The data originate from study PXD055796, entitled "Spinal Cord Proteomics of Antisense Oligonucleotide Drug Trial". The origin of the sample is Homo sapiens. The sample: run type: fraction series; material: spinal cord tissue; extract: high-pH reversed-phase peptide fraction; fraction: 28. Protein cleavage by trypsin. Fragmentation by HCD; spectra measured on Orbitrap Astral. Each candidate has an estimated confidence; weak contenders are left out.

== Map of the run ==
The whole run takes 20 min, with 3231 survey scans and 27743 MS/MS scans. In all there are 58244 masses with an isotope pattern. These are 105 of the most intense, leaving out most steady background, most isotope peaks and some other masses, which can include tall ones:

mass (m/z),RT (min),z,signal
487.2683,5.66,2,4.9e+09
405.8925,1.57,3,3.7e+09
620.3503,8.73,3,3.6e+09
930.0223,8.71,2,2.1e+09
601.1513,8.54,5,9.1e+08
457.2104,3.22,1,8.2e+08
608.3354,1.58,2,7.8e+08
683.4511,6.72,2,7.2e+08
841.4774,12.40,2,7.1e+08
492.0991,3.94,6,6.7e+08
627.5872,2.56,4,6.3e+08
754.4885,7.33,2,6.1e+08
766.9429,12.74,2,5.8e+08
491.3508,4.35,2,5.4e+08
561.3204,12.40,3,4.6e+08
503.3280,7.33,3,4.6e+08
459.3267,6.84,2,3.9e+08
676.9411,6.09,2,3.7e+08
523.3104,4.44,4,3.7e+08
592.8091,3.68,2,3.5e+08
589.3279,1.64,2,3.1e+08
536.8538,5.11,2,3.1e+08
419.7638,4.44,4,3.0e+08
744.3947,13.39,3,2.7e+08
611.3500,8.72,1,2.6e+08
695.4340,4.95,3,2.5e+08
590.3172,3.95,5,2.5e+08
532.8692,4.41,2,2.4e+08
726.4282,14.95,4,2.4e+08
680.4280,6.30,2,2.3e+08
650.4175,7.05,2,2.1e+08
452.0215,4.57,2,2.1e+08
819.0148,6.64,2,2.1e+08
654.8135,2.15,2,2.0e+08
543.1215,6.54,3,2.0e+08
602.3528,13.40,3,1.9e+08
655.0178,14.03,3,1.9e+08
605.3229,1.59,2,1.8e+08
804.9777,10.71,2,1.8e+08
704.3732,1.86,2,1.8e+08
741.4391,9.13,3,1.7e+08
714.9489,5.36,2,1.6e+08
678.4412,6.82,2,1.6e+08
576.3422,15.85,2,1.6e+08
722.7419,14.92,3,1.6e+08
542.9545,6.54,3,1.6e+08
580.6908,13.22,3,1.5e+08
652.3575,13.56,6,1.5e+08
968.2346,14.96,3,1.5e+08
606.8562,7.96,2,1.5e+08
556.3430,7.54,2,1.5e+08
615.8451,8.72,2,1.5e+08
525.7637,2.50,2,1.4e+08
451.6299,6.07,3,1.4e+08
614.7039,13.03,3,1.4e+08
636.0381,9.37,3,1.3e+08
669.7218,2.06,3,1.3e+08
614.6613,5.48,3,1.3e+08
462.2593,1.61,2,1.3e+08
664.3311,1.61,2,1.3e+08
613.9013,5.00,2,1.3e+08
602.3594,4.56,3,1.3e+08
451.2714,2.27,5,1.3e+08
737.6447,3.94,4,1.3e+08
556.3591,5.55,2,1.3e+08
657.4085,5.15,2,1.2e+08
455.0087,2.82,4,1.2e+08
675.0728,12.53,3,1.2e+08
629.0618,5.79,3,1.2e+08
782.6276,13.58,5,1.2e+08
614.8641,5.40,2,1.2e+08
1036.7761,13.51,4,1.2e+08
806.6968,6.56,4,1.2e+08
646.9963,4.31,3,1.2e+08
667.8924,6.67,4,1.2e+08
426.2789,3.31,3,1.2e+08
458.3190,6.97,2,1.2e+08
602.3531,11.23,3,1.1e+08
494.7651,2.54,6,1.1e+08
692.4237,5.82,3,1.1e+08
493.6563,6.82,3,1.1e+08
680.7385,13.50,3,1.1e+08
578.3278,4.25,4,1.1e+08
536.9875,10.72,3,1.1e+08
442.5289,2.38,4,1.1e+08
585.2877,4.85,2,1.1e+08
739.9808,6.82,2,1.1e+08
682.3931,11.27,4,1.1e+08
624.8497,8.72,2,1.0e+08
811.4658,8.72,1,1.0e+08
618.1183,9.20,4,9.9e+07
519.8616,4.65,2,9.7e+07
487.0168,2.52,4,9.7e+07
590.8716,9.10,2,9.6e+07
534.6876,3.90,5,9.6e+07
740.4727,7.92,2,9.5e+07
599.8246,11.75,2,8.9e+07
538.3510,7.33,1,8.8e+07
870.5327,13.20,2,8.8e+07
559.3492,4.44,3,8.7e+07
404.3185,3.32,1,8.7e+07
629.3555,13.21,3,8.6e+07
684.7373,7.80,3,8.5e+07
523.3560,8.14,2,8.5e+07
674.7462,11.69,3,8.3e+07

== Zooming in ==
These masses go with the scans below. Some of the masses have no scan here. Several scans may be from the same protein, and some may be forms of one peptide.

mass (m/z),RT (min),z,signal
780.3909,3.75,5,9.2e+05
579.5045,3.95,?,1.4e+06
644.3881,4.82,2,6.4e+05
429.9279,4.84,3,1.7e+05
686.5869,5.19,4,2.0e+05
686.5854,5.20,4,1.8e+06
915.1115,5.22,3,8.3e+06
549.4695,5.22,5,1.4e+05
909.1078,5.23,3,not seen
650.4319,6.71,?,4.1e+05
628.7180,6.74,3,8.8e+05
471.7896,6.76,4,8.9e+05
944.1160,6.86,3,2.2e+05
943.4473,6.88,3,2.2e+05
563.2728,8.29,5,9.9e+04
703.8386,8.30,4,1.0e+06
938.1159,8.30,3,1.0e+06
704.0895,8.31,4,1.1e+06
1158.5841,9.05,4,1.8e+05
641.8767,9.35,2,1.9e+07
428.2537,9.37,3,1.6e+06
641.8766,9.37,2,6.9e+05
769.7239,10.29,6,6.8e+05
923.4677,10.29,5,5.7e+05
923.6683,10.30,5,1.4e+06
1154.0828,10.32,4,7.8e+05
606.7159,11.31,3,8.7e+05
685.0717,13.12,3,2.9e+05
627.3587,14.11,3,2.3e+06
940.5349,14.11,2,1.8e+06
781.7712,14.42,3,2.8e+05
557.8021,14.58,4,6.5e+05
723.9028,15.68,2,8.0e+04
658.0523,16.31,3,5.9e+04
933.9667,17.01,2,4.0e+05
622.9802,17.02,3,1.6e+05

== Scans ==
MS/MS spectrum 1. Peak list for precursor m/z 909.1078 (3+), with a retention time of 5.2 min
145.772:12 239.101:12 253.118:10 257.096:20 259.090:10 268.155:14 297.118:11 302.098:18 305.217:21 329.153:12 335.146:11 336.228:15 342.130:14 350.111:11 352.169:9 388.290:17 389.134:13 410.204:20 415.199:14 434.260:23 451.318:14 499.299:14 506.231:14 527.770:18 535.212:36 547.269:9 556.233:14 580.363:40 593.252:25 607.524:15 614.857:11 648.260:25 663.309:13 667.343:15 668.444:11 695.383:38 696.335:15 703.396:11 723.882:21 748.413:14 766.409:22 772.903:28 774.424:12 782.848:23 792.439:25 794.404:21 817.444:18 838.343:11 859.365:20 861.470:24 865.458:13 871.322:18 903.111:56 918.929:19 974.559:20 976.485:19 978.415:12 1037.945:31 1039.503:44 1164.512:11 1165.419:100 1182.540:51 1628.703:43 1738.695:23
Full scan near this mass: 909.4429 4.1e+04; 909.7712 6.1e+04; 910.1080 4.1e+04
Fragment matches: {"451.318": "y(1)", "580.363": "y(2)", "695.383": "y(3)", "792.439": "y(4)", "861.470": "y(5)", "974.559": "y(6)", "723.882": "y(11)++", "434.260": "b(1)", "794.404": "b(4)", "1182.540": "b(8)", "774.424": "y(4)-H2O", "1164.512": "b(8)-H2O", "667.343": "a(3)", "766.409": "a(4)", "903.111": "parent-H2O+++", "302.098": "int. GED", "342.130": "int. EDP", "389.134": "int. SGED", "305.217": "whole tag"}
Rank 1: [TMTpro]-ETC[Carbamidomethyl]VSGEDPTQGADLS[Dehydrated]PDEK[TMTpro]
Confidence: high
Competing matches: none
From: A-kinase anchor protein 12 (AKAP12, Q02952)

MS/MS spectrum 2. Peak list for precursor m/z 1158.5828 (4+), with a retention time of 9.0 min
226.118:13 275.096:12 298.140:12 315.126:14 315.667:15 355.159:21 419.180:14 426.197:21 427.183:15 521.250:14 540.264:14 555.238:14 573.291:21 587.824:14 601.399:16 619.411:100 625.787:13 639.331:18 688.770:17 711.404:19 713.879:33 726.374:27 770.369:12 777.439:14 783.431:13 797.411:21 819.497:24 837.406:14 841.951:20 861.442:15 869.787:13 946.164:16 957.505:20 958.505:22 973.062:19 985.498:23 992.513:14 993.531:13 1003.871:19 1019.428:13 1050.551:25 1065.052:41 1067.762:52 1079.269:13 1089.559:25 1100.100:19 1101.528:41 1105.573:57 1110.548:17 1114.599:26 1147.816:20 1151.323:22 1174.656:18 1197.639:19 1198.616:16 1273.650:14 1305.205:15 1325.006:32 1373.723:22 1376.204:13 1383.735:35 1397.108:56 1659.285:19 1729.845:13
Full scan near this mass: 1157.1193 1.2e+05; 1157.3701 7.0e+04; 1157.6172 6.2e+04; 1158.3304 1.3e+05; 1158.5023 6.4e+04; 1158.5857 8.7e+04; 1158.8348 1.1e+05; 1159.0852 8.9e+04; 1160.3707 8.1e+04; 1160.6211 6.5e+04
Fragment matches: {"619.411": "y(3)", "819.497": "y(5)", "1373.723": "y(10)", "777.439": "b(8)++", "841.951": "b(9)++", "992.513": "b(12)++", "1383.735": "b(20)++", "601.399": "y(3)-H2O", "1105.573": "b(15)-NH3++", "298.140": "int. PAE", "355.159": "int. EPQ", "426.197": "int. AEPQ", "427.183": "int. PAEE", "540.264": "int. PAEEL", "555.238": "int. PQEAE", "639.331": "int. PAEELV"}
Rank 1: [TMTpro]-TEEQK[TMTpro]TEVEETAGSVPAEELVEM[Oxidation]DAEPQEAEPAK[TMTpro] selected as M+2
Confidence: low
Competing matches: none
From: A-kinase anchor protein 12 (AKAP12, Q02952), if the peptide is right

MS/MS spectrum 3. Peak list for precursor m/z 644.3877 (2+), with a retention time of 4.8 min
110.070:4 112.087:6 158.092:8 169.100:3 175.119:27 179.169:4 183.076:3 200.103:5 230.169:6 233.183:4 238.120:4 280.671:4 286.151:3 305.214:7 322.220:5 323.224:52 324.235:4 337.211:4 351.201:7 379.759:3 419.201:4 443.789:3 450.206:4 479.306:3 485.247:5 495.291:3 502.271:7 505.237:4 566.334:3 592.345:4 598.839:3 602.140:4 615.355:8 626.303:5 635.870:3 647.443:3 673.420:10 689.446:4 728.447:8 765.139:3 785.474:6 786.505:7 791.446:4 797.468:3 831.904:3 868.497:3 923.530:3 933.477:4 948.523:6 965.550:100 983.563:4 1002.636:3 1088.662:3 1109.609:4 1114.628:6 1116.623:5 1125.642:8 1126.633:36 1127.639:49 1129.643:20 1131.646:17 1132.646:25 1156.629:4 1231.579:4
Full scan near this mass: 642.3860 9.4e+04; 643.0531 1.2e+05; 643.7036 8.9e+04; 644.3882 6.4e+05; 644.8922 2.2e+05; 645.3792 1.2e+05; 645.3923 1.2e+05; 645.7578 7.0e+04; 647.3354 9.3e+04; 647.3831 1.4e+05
Fragment matches: {"175.119": "y(1)", "502.271": "y(4)", "615.355": "y(5)", "728.447": "y(6)", "673.420": "b(4)", "786.505": "b(5)", "158.092": "y(1)-NH3", "286.151": "y(2)-NH3", "485.247": "y(4)-NH3", "797.468": "y(7)-H2O", "868.497": "y(8)-H2O", "635.870": "parent-NH3++", "112.087": "immonium R-NH3", "305.214": "whole tag"}
Rank 1: [TMTpro]-PASLIQAQR
Confidence: very high
Competing matches: none
From: 6-phosphogluconate dehydrogenase, decarboxylating (PGD, P52209)

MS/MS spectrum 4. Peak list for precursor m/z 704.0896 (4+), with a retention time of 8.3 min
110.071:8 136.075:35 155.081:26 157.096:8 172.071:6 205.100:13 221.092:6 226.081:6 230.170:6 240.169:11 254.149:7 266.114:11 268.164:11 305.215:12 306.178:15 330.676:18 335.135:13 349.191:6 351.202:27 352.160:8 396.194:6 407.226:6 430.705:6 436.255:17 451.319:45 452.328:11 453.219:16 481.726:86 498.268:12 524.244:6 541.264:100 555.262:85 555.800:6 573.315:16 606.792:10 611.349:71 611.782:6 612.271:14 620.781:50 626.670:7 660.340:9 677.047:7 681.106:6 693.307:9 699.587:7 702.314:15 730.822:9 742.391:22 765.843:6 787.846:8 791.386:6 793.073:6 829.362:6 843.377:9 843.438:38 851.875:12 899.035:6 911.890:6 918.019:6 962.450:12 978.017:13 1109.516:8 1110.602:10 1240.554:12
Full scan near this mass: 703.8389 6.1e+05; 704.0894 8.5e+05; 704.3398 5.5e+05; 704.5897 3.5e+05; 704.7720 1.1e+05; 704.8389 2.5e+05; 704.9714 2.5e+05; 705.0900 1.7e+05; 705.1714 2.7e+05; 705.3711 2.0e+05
Fragment matches: {"451.319": "y(1)", "611.349": "y(2)", "306.178": "y(2)++", "742.391": "y(3)", "843.438": "y(4)", "1110.602": "y(7)", "555.800": "y(7)++", "436.255": "b(1)", "573.315": "b(2)", "660.340": "b(3)", "330.676": "b(3)++", "791.386": "b(4)", "396.194": "b(4)++", "453.219": "b(5)++", "962.450": "b(6)", "481.726": "b(6)++", "1109.516": "b(7)", "555.262": "b(7)++", "1240.554": "b(8)", "620.781": "b(8)++", "702.314": "b(9)++", "730.822": "b(10)++", "787.846": "b(11)++", "851.875": "b(12)++", "498.268": "y(6)-H2O++", "611.782": "b(8)-H2O++", "612.271": "b(8)-NH3++", "693.307": "b(9)-H2O++", "699.587": "parent-NH3++++", "155.081": "int. PG", "172.071": "int. NG", "221.092": "int. YG", "268.164": "int. PGL", "335.135": "int. YGN", "110.071": "immonium H", "136.075": "immonium Y", "305.215": "whole tag"}
Rank 1: [TMTpro]-MHSMNGFMYGNQPGLTMC[Carbamidomethyl]K[TMTpro] selected as M+1
Confidence: very high
Competing matches: none
From: Ceruloplasmin (CP, P00450)

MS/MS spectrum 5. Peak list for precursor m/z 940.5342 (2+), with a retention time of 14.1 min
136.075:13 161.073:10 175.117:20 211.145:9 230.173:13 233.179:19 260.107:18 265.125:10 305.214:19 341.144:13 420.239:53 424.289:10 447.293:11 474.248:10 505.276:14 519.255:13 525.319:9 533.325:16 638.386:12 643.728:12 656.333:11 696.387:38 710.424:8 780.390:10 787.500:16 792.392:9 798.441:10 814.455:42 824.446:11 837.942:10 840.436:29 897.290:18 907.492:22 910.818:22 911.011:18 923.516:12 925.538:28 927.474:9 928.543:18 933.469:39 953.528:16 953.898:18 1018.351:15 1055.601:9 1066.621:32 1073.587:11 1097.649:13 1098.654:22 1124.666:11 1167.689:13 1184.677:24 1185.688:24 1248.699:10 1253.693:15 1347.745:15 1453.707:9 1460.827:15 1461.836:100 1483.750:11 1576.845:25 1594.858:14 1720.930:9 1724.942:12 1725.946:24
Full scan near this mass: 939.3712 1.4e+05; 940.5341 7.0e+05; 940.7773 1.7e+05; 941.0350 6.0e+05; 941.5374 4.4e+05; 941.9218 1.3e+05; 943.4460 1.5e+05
Fragment matches: {"175.117": "y(1)", "814.455": "y(7)", "1097.649": "y(10)", "1184.677": "y(11)", "1347.745": "y(12)", "1460.827": "y(13)", "420.239": "b(1)", "533.325": "b(2)", "696.387": "b(3)", "840.436": "b(5)", "953.528": "b(6)", "1066.621": "b(7)", "136.075": "immonium Y", "305.214": "whole tag", "1185.688": "y(11) isotope"}
Rank 1: [TMTpro]-DLYSGLIGPLIVC[Carbamidomethyl]R
Confidence: very high
Competing matches: none
From: Ceruloplasmin (CP, P00450)

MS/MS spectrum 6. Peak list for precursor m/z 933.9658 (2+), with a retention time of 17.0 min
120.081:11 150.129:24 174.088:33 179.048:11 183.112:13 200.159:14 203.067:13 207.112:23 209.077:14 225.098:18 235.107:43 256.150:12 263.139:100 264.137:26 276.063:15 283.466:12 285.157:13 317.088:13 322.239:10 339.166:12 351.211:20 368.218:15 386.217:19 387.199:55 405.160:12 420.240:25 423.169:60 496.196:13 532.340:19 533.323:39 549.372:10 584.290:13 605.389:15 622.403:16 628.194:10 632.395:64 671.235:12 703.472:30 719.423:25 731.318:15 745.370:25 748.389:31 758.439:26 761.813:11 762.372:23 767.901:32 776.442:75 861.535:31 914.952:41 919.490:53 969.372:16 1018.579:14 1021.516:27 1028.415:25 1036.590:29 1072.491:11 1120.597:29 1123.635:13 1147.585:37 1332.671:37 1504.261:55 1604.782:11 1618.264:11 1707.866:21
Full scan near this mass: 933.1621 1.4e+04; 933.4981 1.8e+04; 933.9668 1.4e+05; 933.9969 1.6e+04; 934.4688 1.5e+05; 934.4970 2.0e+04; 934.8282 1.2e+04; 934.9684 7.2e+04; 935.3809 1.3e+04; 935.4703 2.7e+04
Fragment matches: {"263.139": "y(2)", "423.169": "y(3)", "420.240": "b(1)", "533.323": "b(2)", "632.395": "b(3)", "719.423": "b(4)", "776.442": "b(5)", "1036.590": "b(7)", "1123.635": "b(8)", "1604.782": "b(12)", "405.160": "y(3)-H2O", "758.439": "b(5)-H2O", "1018.579": "b(7)-H2O", "120.081": "immonium F"}
Rank 1: [TMTpro]-DLVSGLFSFSSC[Carbamidomethyl]PF
Confidence: very high
Competing matches: none
From: Ectonucleoside triphosphate diphosphohydrolase 2 (ENTPD2, Q9Y5L3)

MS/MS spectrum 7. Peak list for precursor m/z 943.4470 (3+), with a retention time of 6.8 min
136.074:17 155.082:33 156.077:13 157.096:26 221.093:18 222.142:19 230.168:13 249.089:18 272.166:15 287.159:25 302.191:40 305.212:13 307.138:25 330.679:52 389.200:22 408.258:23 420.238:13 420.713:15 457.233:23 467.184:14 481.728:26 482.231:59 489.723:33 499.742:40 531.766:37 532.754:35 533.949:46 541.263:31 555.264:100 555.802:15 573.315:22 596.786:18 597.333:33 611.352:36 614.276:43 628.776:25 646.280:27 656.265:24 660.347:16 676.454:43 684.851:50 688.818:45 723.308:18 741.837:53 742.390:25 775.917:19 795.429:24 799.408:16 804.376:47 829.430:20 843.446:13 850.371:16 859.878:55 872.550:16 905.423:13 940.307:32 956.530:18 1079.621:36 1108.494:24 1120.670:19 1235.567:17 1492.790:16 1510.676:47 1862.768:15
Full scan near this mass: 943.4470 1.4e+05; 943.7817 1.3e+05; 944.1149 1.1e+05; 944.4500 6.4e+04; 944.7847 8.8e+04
Fragment matches: {"611.352": "y(2)", "742.390": "y(3)", "843.446": "y(4)", "956.530": "y(5)", "555.802": "y(7)++", "573.315": "b(2)", "287.159": "b(2)++", "660.347": "b(3)", "330.679": "b(3)++", "905.423": "b(5)", "481.728": "b(6)++", "555.264": "b(7)++", "628.776": "b(8)++", "859.878": "b(12)++", "408.258": "a(1)", "136.074": "immonium Y"}
Rank 1: [TMTpro]-MHSMNGFM[Oxidation]YGNQPGLTMC[Carbamidomethyl]K[TMTpro]
Confidence: very high
Competing matches: none
From: Ceruloplasmin (CP, P00450)

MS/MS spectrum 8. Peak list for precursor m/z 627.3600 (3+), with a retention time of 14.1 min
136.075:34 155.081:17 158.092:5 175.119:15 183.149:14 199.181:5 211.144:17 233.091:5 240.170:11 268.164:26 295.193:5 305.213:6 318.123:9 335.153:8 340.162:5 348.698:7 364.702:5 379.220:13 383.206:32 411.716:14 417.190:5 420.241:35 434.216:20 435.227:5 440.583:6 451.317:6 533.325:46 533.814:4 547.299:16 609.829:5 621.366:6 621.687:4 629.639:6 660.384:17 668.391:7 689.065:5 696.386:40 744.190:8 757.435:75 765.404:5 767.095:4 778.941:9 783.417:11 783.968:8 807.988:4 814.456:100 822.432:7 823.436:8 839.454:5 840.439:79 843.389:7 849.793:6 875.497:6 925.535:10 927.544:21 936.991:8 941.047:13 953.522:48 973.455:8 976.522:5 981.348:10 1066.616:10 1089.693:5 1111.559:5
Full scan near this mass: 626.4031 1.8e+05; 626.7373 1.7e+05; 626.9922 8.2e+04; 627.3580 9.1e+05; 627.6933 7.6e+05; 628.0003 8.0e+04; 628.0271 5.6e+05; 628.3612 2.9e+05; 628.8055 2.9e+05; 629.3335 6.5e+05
Same neutral mass as scan 5, in a different charge state and at about the same time. Recurring here: scan 5's b(1), b(2), b(3), b(5), b(6), b(7), y(1) and y(7).
Fragment matches: {"175.119": "y(1)", "434.216": "y(3)", "547.299": "y(4)", "660.384": "y(5)", "757.435": "y(6)", "379.220": "y(6)++", "814.456": "y(7)", "927.544": "y(8)", "420.241": "b(1)", "533.325": "b(2)", "696.386": "b(3)", "783.417": "b(4)", "840.439": "b(5)", "953.522": "b(6)", "1066.616": "b(7)", "158.092": "y(1)-NH3", "318.123": "y(2)-NH3", "417.190": "y(3)-NH3", "765.404": "b(4)-H2O", "822.432": "b(5)-H2O", "668.391": "a(3)", "621.687": "parent-NH3+++", "155.081": "int. GP", "183.149": "int. PL-CO", "211.144": "int. PL", "268.164": "int. IGP", "136.075": "immonium Y", "305.213": "whole tag"}
Rank 1: [TMTpro]-DLYSGLIGPLIVC[Carbamidomethyl]R
Confidence: very high
Competing matches: none
From: Ceruloplasmin (CP, P00450)

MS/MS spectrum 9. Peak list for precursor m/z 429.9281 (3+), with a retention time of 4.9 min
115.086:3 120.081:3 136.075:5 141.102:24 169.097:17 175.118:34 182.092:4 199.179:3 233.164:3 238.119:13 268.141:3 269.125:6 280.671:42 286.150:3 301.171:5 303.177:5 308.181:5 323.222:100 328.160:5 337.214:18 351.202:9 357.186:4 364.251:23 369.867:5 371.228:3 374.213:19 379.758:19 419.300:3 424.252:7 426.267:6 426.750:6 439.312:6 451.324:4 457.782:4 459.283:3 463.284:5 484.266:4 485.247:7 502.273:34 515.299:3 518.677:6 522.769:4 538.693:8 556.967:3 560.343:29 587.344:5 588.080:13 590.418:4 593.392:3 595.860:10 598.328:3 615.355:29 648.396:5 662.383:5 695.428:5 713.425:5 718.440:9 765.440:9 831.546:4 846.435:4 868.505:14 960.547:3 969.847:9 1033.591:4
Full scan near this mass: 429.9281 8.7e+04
The same neutral mass as scan 3, at another charge and at about the same time. Recurring here: that scan's y(1), y(4) and y(5).
Fragment matches: {"175.118": "y(1)", "303.177": "y(2)", "374.213": "y(3)", "502.273": "y(4)", "615.355": "y(5)", "308.181": "y(5)++", "560.343": "b(3)", "286.150": "y(2)-NH3", "357.186": "y(3)-NH3", "485.247": "y(4)-NH3", "598.328": "y(5)-NH3", "868.505": "y(8)-H2O", "424.252": "parent-NH3+++", "328.160": "int. QAQ", "426.267": "int. LIQA"}
Rank 1: [TMTpro]-PASLIQAQR
Confidence: very high
Competing matches: none
From: 6-phosphogluconate dehydrogenase, decarboxylating (PGD, P52209)

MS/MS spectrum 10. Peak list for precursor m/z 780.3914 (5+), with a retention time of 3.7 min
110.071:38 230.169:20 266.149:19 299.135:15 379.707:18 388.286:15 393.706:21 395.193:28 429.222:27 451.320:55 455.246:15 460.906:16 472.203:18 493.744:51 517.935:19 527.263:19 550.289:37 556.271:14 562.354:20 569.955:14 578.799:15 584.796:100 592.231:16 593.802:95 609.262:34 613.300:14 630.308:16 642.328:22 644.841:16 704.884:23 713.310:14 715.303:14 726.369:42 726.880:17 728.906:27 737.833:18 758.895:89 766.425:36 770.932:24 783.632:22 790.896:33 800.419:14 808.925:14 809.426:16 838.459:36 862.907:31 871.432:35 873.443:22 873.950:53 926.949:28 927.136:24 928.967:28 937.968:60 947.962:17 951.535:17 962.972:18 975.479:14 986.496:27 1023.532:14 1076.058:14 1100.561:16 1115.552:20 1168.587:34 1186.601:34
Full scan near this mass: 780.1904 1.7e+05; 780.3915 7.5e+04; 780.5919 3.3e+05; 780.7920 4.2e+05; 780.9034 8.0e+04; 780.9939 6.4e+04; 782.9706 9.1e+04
Fragment matches: {"451.320": "y(1)", "766.425": "y(4)", "728.906": "y(7)++", "808.925": "y(8)++", "873.443": "y(9)++", "937.968": "y(10)++", "1115.552": "y(14)++", "393.706": "b(4)++", "429.222": "b(5)++", "986.496": "b(6)", "493.744": "b(6)++", "550.289": "b(7)++", "1186.601": "b(8)", "593.802": "b(8)++", "642.328": "b(9)++", "726.369": "b(11)++", "790.896": "b(12)++", "862.907": "b(14)++", "926.949": "b(15)++", "562.354": "y(2)-H2O", "800.419": "y(8)-NH3++", "928.967": "y(10)-H2O++", "1168.587": "b(8)-H2O", "584.796": "b(8)-H2O++", "266.149": "int. PPA", "395.193": "int. PPAE", "110.071": "immonium H", "809.426": "y(8)++ isotope", "873.950": "y(9)++ isotope"}
Rank 1: [TMTpro]-EQSHAEISPPAESGQAVEEC[Carbamidomethyl]K[TMTpro]EEGEEK[TMTpro] selected as M+1
Confidence: very high
Competing matches: none
From: A-kinase anchor protein 12 (AKAP12, Q02952)

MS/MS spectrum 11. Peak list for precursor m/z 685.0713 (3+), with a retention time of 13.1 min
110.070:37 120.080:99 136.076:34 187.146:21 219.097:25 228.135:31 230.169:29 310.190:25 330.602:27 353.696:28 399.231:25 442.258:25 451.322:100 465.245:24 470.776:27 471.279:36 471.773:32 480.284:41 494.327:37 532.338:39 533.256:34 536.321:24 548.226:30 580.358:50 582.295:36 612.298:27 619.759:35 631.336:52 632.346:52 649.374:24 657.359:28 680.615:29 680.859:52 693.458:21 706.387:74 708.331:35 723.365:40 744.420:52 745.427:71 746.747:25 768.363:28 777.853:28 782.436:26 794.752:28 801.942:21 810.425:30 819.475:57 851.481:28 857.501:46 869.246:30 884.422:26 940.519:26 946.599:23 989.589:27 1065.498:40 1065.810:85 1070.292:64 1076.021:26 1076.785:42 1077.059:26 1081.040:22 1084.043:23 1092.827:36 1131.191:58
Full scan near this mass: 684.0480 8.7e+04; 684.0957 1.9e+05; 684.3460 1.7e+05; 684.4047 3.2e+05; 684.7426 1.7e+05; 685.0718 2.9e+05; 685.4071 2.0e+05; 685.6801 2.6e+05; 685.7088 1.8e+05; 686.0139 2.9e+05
Fragment matches: {"451.322": "y(1)", "580.358": "y(2)", "693.458": "y(3)", "465.245": "b(1)", "706.387": "b(3)", "819.475": "b(4)", "989.589": "b(6)"}
Rank 1: [TMTpro]-C[Carbamidomethyl]LQLLGNLGSLEK[TMTpro]
Confidence: high
Competing matches: none
From: Integrator complex subunit 4 (INTS4, Q96HW7)

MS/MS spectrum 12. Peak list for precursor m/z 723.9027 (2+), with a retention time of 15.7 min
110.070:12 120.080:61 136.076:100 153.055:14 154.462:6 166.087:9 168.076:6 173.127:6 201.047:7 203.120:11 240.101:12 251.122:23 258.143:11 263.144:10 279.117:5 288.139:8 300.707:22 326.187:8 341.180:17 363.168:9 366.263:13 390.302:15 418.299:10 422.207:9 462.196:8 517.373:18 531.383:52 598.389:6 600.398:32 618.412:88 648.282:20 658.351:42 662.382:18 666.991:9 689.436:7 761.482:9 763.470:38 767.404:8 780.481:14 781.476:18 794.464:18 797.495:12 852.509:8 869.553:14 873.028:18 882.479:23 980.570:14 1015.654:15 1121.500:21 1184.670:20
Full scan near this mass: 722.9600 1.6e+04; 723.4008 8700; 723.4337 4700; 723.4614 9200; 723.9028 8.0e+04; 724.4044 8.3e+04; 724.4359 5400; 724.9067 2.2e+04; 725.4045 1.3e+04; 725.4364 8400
Fragment matches: {"263.144": "y(2)", "418.299": "b(1)", "531.383": "b(2)", "618.412": "b(3)", "781.476": "b(4)", "852.509": "b(5)", "980.570": "b(6)", "1184.670": "b(8)", "600.398": "b(3)-H2O", "763.470": "b(4)-H2O", "390.302": "a(1)", "251.122": "int. FM-CO", "279.117": "int. FM", "363.168": "int. YAQ", "120.080": "immonium F", "136.076": "immonium Y"}
Rank 1: [TMTpro]-IISYAQGFML
Confidence: very high
Competing matches: none
From: 6-phosphogluconate dehydrogenase, decarboxylating (PGD, P52209)

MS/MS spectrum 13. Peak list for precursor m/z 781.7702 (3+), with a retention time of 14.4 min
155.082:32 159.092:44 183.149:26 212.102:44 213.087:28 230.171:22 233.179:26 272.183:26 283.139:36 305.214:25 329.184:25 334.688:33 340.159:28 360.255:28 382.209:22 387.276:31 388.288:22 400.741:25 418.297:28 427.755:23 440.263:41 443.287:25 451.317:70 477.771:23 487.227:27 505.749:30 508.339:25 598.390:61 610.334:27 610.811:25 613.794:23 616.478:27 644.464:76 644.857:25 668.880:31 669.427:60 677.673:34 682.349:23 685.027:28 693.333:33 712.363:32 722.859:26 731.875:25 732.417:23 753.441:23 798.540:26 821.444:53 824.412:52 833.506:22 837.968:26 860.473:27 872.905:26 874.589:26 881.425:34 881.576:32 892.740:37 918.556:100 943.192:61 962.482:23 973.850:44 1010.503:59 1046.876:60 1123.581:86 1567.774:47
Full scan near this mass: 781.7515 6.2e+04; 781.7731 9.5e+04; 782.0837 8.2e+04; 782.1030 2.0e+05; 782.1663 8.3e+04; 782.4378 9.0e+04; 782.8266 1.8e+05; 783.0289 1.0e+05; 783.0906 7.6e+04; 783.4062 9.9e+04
Fragment matches: {"451.317": "y(1)", "598.390": "y(2)", "669.427": "y(3)", "881.576": "y(5)", "824.412": "b(5)", "1010.503": "b(6)", "1123.581": "b(7)", "693.333": "b(4)-H2O", "283.139": "int. PNA", "382.209": "int. LGPN", "159.092": "immonium W", "305.214": "whole tag"}
Rank 1: [TMTpro]-M[Oxidation]DGSIWLGPNAVLAFK[TMTpro]
Confidence: high
Competing matches: none
From: L-2-hydroxyglutarate dehydrogenase, mitochondrial (L2HGDH, Q9H9P8)

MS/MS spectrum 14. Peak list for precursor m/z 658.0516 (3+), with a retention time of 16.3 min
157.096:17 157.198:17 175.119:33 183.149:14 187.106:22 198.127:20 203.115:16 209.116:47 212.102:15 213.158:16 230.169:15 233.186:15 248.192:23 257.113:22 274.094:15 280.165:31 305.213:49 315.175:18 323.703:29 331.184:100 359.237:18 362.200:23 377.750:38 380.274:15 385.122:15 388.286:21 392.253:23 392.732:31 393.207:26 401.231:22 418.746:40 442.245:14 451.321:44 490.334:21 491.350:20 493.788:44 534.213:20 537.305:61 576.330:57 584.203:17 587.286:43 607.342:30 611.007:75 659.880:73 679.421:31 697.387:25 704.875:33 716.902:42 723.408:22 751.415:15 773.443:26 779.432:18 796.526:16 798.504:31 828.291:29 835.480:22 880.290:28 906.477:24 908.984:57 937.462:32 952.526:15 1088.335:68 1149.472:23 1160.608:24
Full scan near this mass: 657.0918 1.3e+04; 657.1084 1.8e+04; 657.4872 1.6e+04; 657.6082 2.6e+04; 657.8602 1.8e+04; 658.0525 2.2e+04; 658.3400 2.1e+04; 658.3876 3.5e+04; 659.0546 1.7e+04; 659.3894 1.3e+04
Fragment matches: {"451.321": "y(1)", "576.330": "b(3)", "723.408": "b(4)", "305.213": "whole tag"}
Rank 1: [TMTpro]-AAEFLQMLEAIK[TMTpro]
Confidence: low
Competing matches: none
From: Zinc finger protein 131 (ZNF131, P52739), if the peptide is right

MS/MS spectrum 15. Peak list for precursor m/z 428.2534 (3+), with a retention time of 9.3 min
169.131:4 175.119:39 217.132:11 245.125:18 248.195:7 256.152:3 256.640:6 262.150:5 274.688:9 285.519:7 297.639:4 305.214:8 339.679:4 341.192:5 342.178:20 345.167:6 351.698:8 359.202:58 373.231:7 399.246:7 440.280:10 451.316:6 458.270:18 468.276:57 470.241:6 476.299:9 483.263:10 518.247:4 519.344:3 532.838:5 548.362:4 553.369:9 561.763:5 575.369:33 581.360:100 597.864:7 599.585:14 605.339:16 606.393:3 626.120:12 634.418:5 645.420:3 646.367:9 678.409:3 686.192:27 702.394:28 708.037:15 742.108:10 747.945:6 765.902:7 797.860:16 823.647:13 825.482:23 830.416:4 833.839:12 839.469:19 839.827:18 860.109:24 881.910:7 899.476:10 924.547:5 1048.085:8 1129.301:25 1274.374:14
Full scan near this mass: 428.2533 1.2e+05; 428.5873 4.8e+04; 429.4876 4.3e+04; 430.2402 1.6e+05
Fragment matches: {"175.119": "y(1)", "262.150": "y(2)", "359.202": "y(3)", "458.270": "y(4)", "605.339": "y(5)", "702.394": "y(6)", "351.698": "y(6)++", "468.276": "b(1)", "581.360": "b(2)", "678.409": "b(3)", "825.482": "b(4)", "924.547": "b(5)", "245.125": "y(2)-NH3", "341.192": "y(3)-H2O", "342.178": "y(3)-NH3", "440.280": "a(1)", "553.369": "a(2)", "305.214": "whole tag"}
Rank 1: [TMTpro]-YLPFVPSR
Confidence: very high
Competing matches: none
From: Fibromodulin (FMOD, Q06828)

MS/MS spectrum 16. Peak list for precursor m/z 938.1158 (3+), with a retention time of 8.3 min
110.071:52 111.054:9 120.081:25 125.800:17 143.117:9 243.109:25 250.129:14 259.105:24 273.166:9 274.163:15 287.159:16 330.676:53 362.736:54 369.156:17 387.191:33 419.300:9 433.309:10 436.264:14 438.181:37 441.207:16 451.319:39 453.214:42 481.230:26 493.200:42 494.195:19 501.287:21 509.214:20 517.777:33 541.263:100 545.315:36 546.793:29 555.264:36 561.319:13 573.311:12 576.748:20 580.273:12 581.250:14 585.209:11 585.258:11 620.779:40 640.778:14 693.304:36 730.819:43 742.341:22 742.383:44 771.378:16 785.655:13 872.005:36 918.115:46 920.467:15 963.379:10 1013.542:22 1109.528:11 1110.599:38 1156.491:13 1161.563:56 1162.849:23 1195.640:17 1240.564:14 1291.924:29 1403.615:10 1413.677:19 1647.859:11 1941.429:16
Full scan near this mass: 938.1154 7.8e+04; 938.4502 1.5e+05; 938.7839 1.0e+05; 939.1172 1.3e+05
Compared with scan 7, the neutral mass is about 15.99 Da lighter. The peaks in common include scan 7's b(2), b(2)++, b(3)++, b(7)++ and y(3). Moved by the same mass, divided by the ion's charge: that scan's b(8)++ to 620.779.
Fragment matches: {"451.319": "y(1)", "742.383": "y(3)", "1013.542": "y(6)", "1110.599": "y(7)", "436.264": "b(1)", "573.311": "b(2)", "287.159": "b(2)++", "330.676": "b(3)++", "453.214": "b(5)++", "1109.528": "b(7)", "555.264": "b(7)++", "1240.564": "b(8)", "620.779": "b(8)++", "1403.615": "b(9)", "730.819": "b(10)++", "433.309": "y(1)-H2O", "546.793": "y(7)-H2O++", "387.191": "b(4)-H2O++", "693.304": "b(9)-H2O++", "545.315": "a(2)", "243.109": "int. NQ", "110.071": "immonium H", "120.081": "immonium F"}
Rank 1: [TMTpro]-MHSMNGFMYGNQPGLTMC[Carbamidomethyl]K[TMTpro]
Confidence: very high
Competing matches: none
From: Ceruloplasmin (CP, P00450)

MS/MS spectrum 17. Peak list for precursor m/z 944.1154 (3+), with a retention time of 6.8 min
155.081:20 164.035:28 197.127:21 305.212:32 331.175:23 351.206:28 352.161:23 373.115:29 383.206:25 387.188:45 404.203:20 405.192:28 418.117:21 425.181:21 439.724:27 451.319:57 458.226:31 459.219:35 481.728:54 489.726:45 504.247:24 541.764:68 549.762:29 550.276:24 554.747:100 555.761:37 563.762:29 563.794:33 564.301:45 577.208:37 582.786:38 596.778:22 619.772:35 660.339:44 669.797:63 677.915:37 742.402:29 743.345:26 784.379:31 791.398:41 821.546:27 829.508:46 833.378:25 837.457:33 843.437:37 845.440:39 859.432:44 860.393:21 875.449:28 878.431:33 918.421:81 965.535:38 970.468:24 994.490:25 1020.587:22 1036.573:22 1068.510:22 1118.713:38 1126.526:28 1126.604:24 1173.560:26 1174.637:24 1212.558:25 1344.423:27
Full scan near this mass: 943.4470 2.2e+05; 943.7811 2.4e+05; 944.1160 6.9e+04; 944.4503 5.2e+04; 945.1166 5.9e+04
Fragment matches: {"451.319": "y(1)", "742.402": "y(3)", "843.437": "y(4)", "1126.604": "y(7)", "563.794": "y(7)++", "660.339": "b(3)", "791.398": "b(4)", "481.728": "b(6)++", "387.188": "b(4)-H2O++", "305.212": "whole tag", "564.301": "y(7)++ isotope"}
Rank 1: [TMTpro]-MHSMNGFMYGNQP[Oxidation]GLTMC[Carbamidomethyl]K[TMTpro] selected as M+2
Confidence: very low
Competing matches: none
From: Ceruloplasmin (CP, P00450), if the peptide is right

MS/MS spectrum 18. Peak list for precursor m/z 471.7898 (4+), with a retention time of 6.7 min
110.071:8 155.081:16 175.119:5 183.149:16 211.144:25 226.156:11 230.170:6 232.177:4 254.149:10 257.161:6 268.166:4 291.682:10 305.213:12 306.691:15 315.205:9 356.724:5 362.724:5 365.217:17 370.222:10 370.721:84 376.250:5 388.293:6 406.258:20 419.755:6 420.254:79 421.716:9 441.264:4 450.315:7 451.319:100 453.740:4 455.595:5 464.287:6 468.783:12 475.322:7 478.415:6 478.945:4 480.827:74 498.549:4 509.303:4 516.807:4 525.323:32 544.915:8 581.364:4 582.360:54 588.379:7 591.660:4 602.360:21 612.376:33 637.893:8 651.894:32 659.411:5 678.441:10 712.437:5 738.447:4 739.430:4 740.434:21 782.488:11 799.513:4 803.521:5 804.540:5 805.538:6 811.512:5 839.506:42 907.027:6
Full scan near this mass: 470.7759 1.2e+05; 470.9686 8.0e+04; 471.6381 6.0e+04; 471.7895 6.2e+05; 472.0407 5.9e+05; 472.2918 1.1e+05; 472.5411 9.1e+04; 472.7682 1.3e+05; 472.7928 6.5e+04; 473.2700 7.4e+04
Fragment matches: {"451.319": "y(1)", "582.360": "y(2)", "291.682": "y(2)++", "738.447": "y(4)", "376.250": "b(1)", "475.322": "b(2)", "612.376": "b(3)", "306.691": "b(3)++", "740.434": "b(4)", "370.721": "b(4)++", "839.506": "b(5)", "420.254": "b(5)++", "468.783": "b(6)++", "525.323": "b(7)++", "602.360": "b(9)++", "651.894": "b(10)++", "516.807": "b(7)-NH3++", "712.437": "a(4)", "811.512": "a(5)", "155.081": "int. PG", "183.149": "int. PL-CO", "211.144": "int. PL", "254.149": "int. PGV", "268.166": "int. LPG", "365.217": "int. PLPG", "464.287": "int. PLPGV", "110.071": "immonium H", "305.213": "whole tag"}
Rank 1: [TMTpro]-AVHQVPLPGVMK[TMTpro]
Confidence: very high
Competing matches: none
From: Carnosine synthase 1 (CARNS1, A5YM72)

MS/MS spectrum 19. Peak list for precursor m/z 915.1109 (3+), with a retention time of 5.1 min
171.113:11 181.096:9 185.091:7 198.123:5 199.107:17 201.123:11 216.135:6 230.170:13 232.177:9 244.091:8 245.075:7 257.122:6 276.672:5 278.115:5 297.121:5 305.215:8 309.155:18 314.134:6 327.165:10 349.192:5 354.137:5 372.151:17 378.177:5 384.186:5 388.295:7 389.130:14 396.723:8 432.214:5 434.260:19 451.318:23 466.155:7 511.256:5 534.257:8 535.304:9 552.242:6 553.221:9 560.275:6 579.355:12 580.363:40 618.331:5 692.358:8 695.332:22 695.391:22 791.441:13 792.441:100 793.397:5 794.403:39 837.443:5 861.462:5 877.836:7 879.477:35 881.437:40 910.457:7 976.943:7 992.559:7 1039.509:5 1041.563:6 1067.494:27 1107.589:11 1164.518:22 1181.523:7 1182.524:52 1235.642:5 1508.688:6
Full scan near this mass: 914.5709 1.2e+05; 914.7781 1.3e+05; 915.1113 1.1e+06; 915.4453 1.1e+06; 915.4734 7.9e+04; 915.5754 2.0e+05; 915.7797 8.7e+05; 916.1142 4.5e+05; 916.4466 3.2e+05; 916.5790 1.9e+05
Relative to scan 1, this peptide measures about 18.01 Da heavier. The peaks in common include scan 1's b(1), b(4), b(8), y(1), y(2), y(3) and y(4). Moved by the same mass: scan 1's y(5) to 879.477, y(6) to 992.559.
Fragment matches: {"451.318": "y(1)", "580.363": "y(2)", "695.391": "y(3)", "792.441": "y(4)", "396.723": "y(4)++", "879.477": "y(5)", "992.559": "y(6)", "1107.589": "y(7)", "1235.642": "y(9)", "618.331": "y(9)++", "434.260": "b(1)", "535.304": "b(2)", "695.332": "b(3)", "794.403": "b(4)", "881.437": "b(5)", "1067.494": "b(7)", "1182.524": "b(8)", "1508.688": "b(11)", "861.462": "y(5)-H2O", "1164.518": "b(8)-H2O", "1039.509": "a(7)", "171.113": "int. PT-CO", "181.096": "int. PT-H2O", "185.091": "int. SP", "199.107": "int. PT", "201.123": "int. LS", "244.091": "int. GAD", "245.075": "int. ED", "257.122": "int. QGA", "309.155": "int. PTQ-H2O", "314.134": "int. DPT", "327.165": "int. PTQ", "372.151": "int. QGAD", "384.186": "int. PTQG", "389.130": "int. SGED", "305.215": "whole tag"}
Rank 1: [TMTpro]-ETC[Carbamidomethyl]VSGEDPTQGADLSPDEK[TMTpro]
Confidence: very high
Competing matches: none
From: A-kinase anchor protein 12 (AKAP12, Q02952)

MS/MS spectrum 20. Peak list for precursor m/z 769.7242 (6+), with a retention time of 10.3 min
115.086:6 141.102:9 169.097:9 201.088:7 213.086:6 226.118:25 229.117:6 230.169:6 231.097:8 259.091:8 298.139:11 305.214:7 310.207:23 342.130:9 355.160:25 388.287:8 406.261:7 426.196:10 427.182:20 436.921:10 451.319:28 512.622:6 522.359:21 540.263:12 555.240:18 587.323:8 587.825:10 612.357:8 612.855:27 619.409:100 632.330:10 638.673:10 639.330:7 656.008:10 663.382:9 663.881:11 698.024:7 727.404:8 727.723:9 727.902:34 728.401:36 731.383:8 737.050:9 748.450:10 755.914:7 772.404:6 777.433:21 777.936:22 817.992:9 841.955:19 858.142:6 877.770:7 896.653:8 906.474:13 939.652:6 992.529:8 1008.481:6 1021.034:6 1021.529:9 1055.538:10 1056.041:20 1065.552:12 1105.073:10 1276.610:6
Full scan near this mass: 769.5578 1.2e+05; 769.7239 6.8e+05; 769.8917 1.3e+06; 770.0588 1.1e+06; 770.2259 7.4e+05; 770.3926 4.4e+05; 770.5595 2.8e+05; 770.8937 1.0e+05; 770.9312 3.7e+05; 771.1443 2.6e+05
Fragment matches: {"451.319": "y(1)", "522.359": "y(2)", "619.409": "y(3)", "310.207": "y(3)++", "748.450": "y(4)", "587.323": "y(8)++", "406.261": "b(1)", "612.855": "b(5)++", "663.382": "b(6)++", "727.902": "b(7)++", "777.433": "b(8)++", "841.955": "b(9)++", "906.474": "b(10)++", "992.529": "b(12)++", "1021.034": "b(13)++", "1055.538": "b(14)-H2O++", "1056.041": "b(14)-NH3++", "1105.073": "b(15)-H2O++", "141.102": "int. PA-CO", "169.097": "int. PA", "201.088": "int. AE", "213.086": "int. TE-H2O", "226.118": "int. PQ", "229.117": "int. EV", "231.097": "int. TE", "259.091": "int. EE", "298.139": "int. PAE", "355.160": "int. EPQ", "426.196": "int. AEPQ", "427.182": "int. PAEE", "540.263": "int. PAEEL", "555.240": "int. PQEAE", "639.330": "int. PAEELV", "305.214": "whole tag", "587.825": "y(8)++ isotope", "663.881": "b(6)++ isotope", "728.401": "b(7)++ isotope", "777.936": "b(8)++ isotope", "1021.529": "b(13)++ isotope"}
Rank 1: [TMTpro]-TEEQK[TMTpro]TEVEETAGSVPAEELVEMDAEPQEAEPAK[TMTpro]
Confidence: high
Competing matches: none
From: A-kinase anchor protein 12 (AKAP12, Q02952)

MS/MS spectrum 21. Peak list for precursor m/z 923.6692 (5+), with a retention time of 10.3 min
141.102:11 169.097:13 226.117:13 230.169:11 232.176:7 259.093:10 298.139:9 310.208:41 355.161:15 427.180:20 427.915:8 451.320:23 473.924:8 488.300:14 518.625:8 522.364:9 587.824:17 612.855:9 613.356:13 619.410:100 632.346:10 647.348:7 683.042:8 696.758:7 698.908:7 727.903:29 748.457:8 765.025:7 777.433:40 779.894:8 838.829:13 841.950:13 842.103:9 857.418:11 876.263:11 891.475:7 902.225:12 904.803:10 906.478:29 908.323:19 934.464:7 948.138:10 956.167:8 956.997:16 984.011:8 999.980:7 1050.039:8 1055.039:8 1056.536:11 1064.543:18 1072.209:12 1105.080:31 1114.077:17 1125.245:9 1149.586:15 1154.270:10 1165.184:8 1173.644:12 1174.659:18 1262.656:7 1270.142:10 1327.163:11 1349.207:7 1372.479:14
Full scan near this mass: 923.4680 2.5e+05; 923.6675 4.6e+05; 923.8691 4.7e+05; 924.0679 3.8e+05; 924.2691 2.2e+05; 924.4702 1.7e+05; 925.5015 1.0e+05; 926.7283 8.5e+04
Fragment matches: {"451.320": "y(1)", "522.364": "y(2)", "619.410": "y(3)", "310.208": "y(3)++", "748.457": "y(4)", "1173.644": "y(8)", "612.855": "b(5)++", "727.903": "b(7)++", "777.433": "b(8)++", "841.950": "b(9)++", "906.478": "b(10)++", "956.997": "b(11)++", "1064.543": "b(14)++", "1114.077": "b(15)++", "1262.656": "b(18)++", "1327.163": "b(19)++", "984.011": "b(12)-NH3++", "1105.080": "b(15)-H2O++", "141.102": "int. PA-CO", "169.097": "int. PA", "226.117": "int. PQ", "259.093": "int. EE", "298.139": "int. PAE", "355.161": "int. EPQ", "427.180": "int. PAEE", "613.356": "b(5)++ isotope"}
Rank 1: [TMTpro]-TEEQK[TMTpro]TEVEETAGSVPAEELVEMDAEPQEAEPAK[TMTpro] selected as M+1
Confidence: high
Competing matches: none
From: A-kinase anchor protein 12 (AKAP12, Q02952)

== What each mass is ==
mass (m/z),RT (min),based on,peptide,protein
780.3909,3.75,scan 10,[TMTpro]-EQSHAEISPPAESGQAVEEC[Carbamidomethyl]K[TMTpro]EEGEEK[TMTpro] selected as M+1,AKAP12
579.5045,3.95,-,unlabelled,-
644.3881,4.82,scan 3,[TMTpro]-PASLIQAQR,PGD
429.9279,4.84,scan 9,[TMTpro]-PASLIQAQR,PGD
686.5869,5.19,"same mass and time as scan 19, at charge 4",[TMTpro]-ETC[Carbamidomethyl]VSGEDPTQGADLSPDEK[TMTpro],AKAP12
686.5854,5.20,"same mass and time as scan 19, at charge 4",[TMTpro]-ETC[Carbamidomethyl]VSGEDPTQGADLSPDEK[TMTpro],AKAP12
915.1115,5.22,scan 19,[TMTpro]-ETC[Carbamidomethyl]VSGEDPTQGADLSPDEK[TMTpro],AKAP12
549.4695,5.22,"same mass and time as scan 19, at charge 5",[TMTpro]-ETC[Carbamidomethyl]VSGEDPTQGADLSPDEK[TMTpro],AKAP12
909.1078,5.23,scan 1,[TMTpro]-ETC[Carbamidomethyl]VSGEDPTQGADLS[Dehydrated]PDEK[TMTpro],AKAP12
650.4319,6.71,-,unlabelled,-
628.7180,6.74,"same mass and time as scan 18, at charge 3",[TMTpro]-AVHQVPLPGVMK[TMTpro],CARNS1
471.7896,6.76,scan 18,[TMTpro]-AVHQVPLPGVMK[TMTpro],CARNS1
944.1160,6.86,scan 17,[TMTpro]-MHSMNGFMYGNQP[Oxidation]GLTMC[Carbamidomethyl]K[TMTpro] selected as M+2 (only a guess),"CP, if the peptide is right"
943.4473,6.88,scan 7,[TMTpro]-MHSMNGFM[Oxidation]YGNQPGLTMC[Carbamidomethyl]K[TMTpro],CP
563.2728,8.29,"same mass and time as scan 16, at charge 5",[TMTpro]-MHSMNGFMYGNQPGLTMC[Carbamidomethyl]K[TMTpro],CP
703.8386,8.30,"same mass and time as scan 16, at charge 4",[TMTpro]-MHSMNGFMYGNQPGLTMC[Carbamidomethyl]K[TMTpro],CP
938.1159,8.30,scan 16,[TMTpro]-MHSMNGFMYGNQPGLTMC[Carbamidomethyl]K[TMTpro],CP
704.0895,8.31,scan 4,[TMTpro]-MHSMNGFMYGNQPGLTMC[Carbamidomethyl]K[TMTpro] selected as M+1,CP
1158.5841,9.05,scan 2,[TMTpro]-TEEQK[TMTpro]TEVEETAGSVPAEELVEM[Oxidation]DAEPQEAEPAK[TMTpro] selected as M+2 (only a guess),"AKAP12, if the peptide is right"
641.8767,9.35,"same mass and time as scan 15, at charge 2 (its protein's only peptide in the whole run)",[TMTpro]-YLPFVPSR,FMOD (rests on one peptide)
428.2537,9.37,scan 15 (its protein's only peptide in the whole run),[TMTpro]-YLPFVPSR,FMOD (rests on one peptide)
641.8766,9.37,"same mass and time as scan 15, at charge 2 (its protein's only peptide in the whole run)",[TMTpro]-YLPFVPSR,FMOD (rests on one peptide)
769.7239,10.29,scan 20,[TMTpro]-TEEQK[TMTpro]TEVEETAGSVPAEELVEMDAEPQEAEPAK[TMTpro],AKAP12
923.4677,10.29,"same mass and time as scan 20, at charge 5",[TMTpro]-TEEQK[TMTpro]TEVEETAGSVPAEELVEMDAEPQEAEPAK[TMTpro],AKAP12
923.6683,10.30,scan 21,[TMTpro]-TEEQK[TMTpro]TEVEETAGSVPAEELVEMDAEPQEAEPAK[TMTpro] selected as M+1,AKAP12
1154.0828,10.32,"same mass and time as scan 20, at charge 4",[TMTpro]-TEEQK[TMTpro]TEVEETAGSVPAEELVEMDAEPQEAEPAK[TMTpro],AKAP12
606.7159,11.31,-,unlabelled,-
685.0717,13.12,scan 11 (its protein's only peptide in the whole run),[TMTpro]-C[Carbamidomethyl]LQLLGNLGSLEK[TMTpro],INTS4 (rests on one peptide)
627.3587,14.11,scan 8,[TMTpro]-DLYSGLIGPLIVC[Carbamidomethyl]R,CP
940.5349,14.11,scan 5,[TMTpro]-DLYSGLIGPLIVC[Carbamidomethyl]R,CP
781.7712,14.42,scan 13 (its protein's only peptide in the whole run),[TMTpro]-M[Oxidation]DGSIWLGPNAVLAFK[TMTpro],L2HGDH (rests on one peptide)
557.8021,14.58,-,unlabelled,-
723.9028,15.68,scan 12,[TMTpro]-IISYAQGFML,PGD
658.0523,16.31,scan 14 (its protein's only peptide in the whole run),[TMTpro]-AAEFLQMLEAIK[TMTpro] (uncertain),"ZNF131, if the peptide is right (rests on one peptide)"
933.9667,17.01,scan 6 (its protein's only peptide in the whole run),[TMTpro]-DLVSGLFSFSSC[Carbamidomethyl]PF,ENTPD2 (rests on one peptide)
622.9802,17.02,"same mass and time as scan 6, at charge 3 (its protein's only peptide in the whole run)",[TMTpro]-DLVSGLFSFSSC[Carbamidomethyl]PF,ENTPD2 (rests on one peptide)

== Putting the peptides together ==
- Scans 1, 10, 19, 20 and 21: 3 peptides of A-kinase anchor protein 12 (AKAP12, Q02952). These scans cover residues 246-272, 428-461 and 468-487 of its 1782 residues. Scan 2 may belong here too.
- Scans 3, 9 and 12: 2 peptides of 6-phosphogluconate dehydrogenase, decarboxylating (PGD, P52209). These scans cover residues 332-341 and 439-447 of its 483 residues.
- Scans 4, 5, 7, 8 and 16: 2 peptides of Ceruloplasmin (CP, P00450). These scans cover residues 620-638 and 888-901 of its 1065 residues. Scan 17 may belong here too.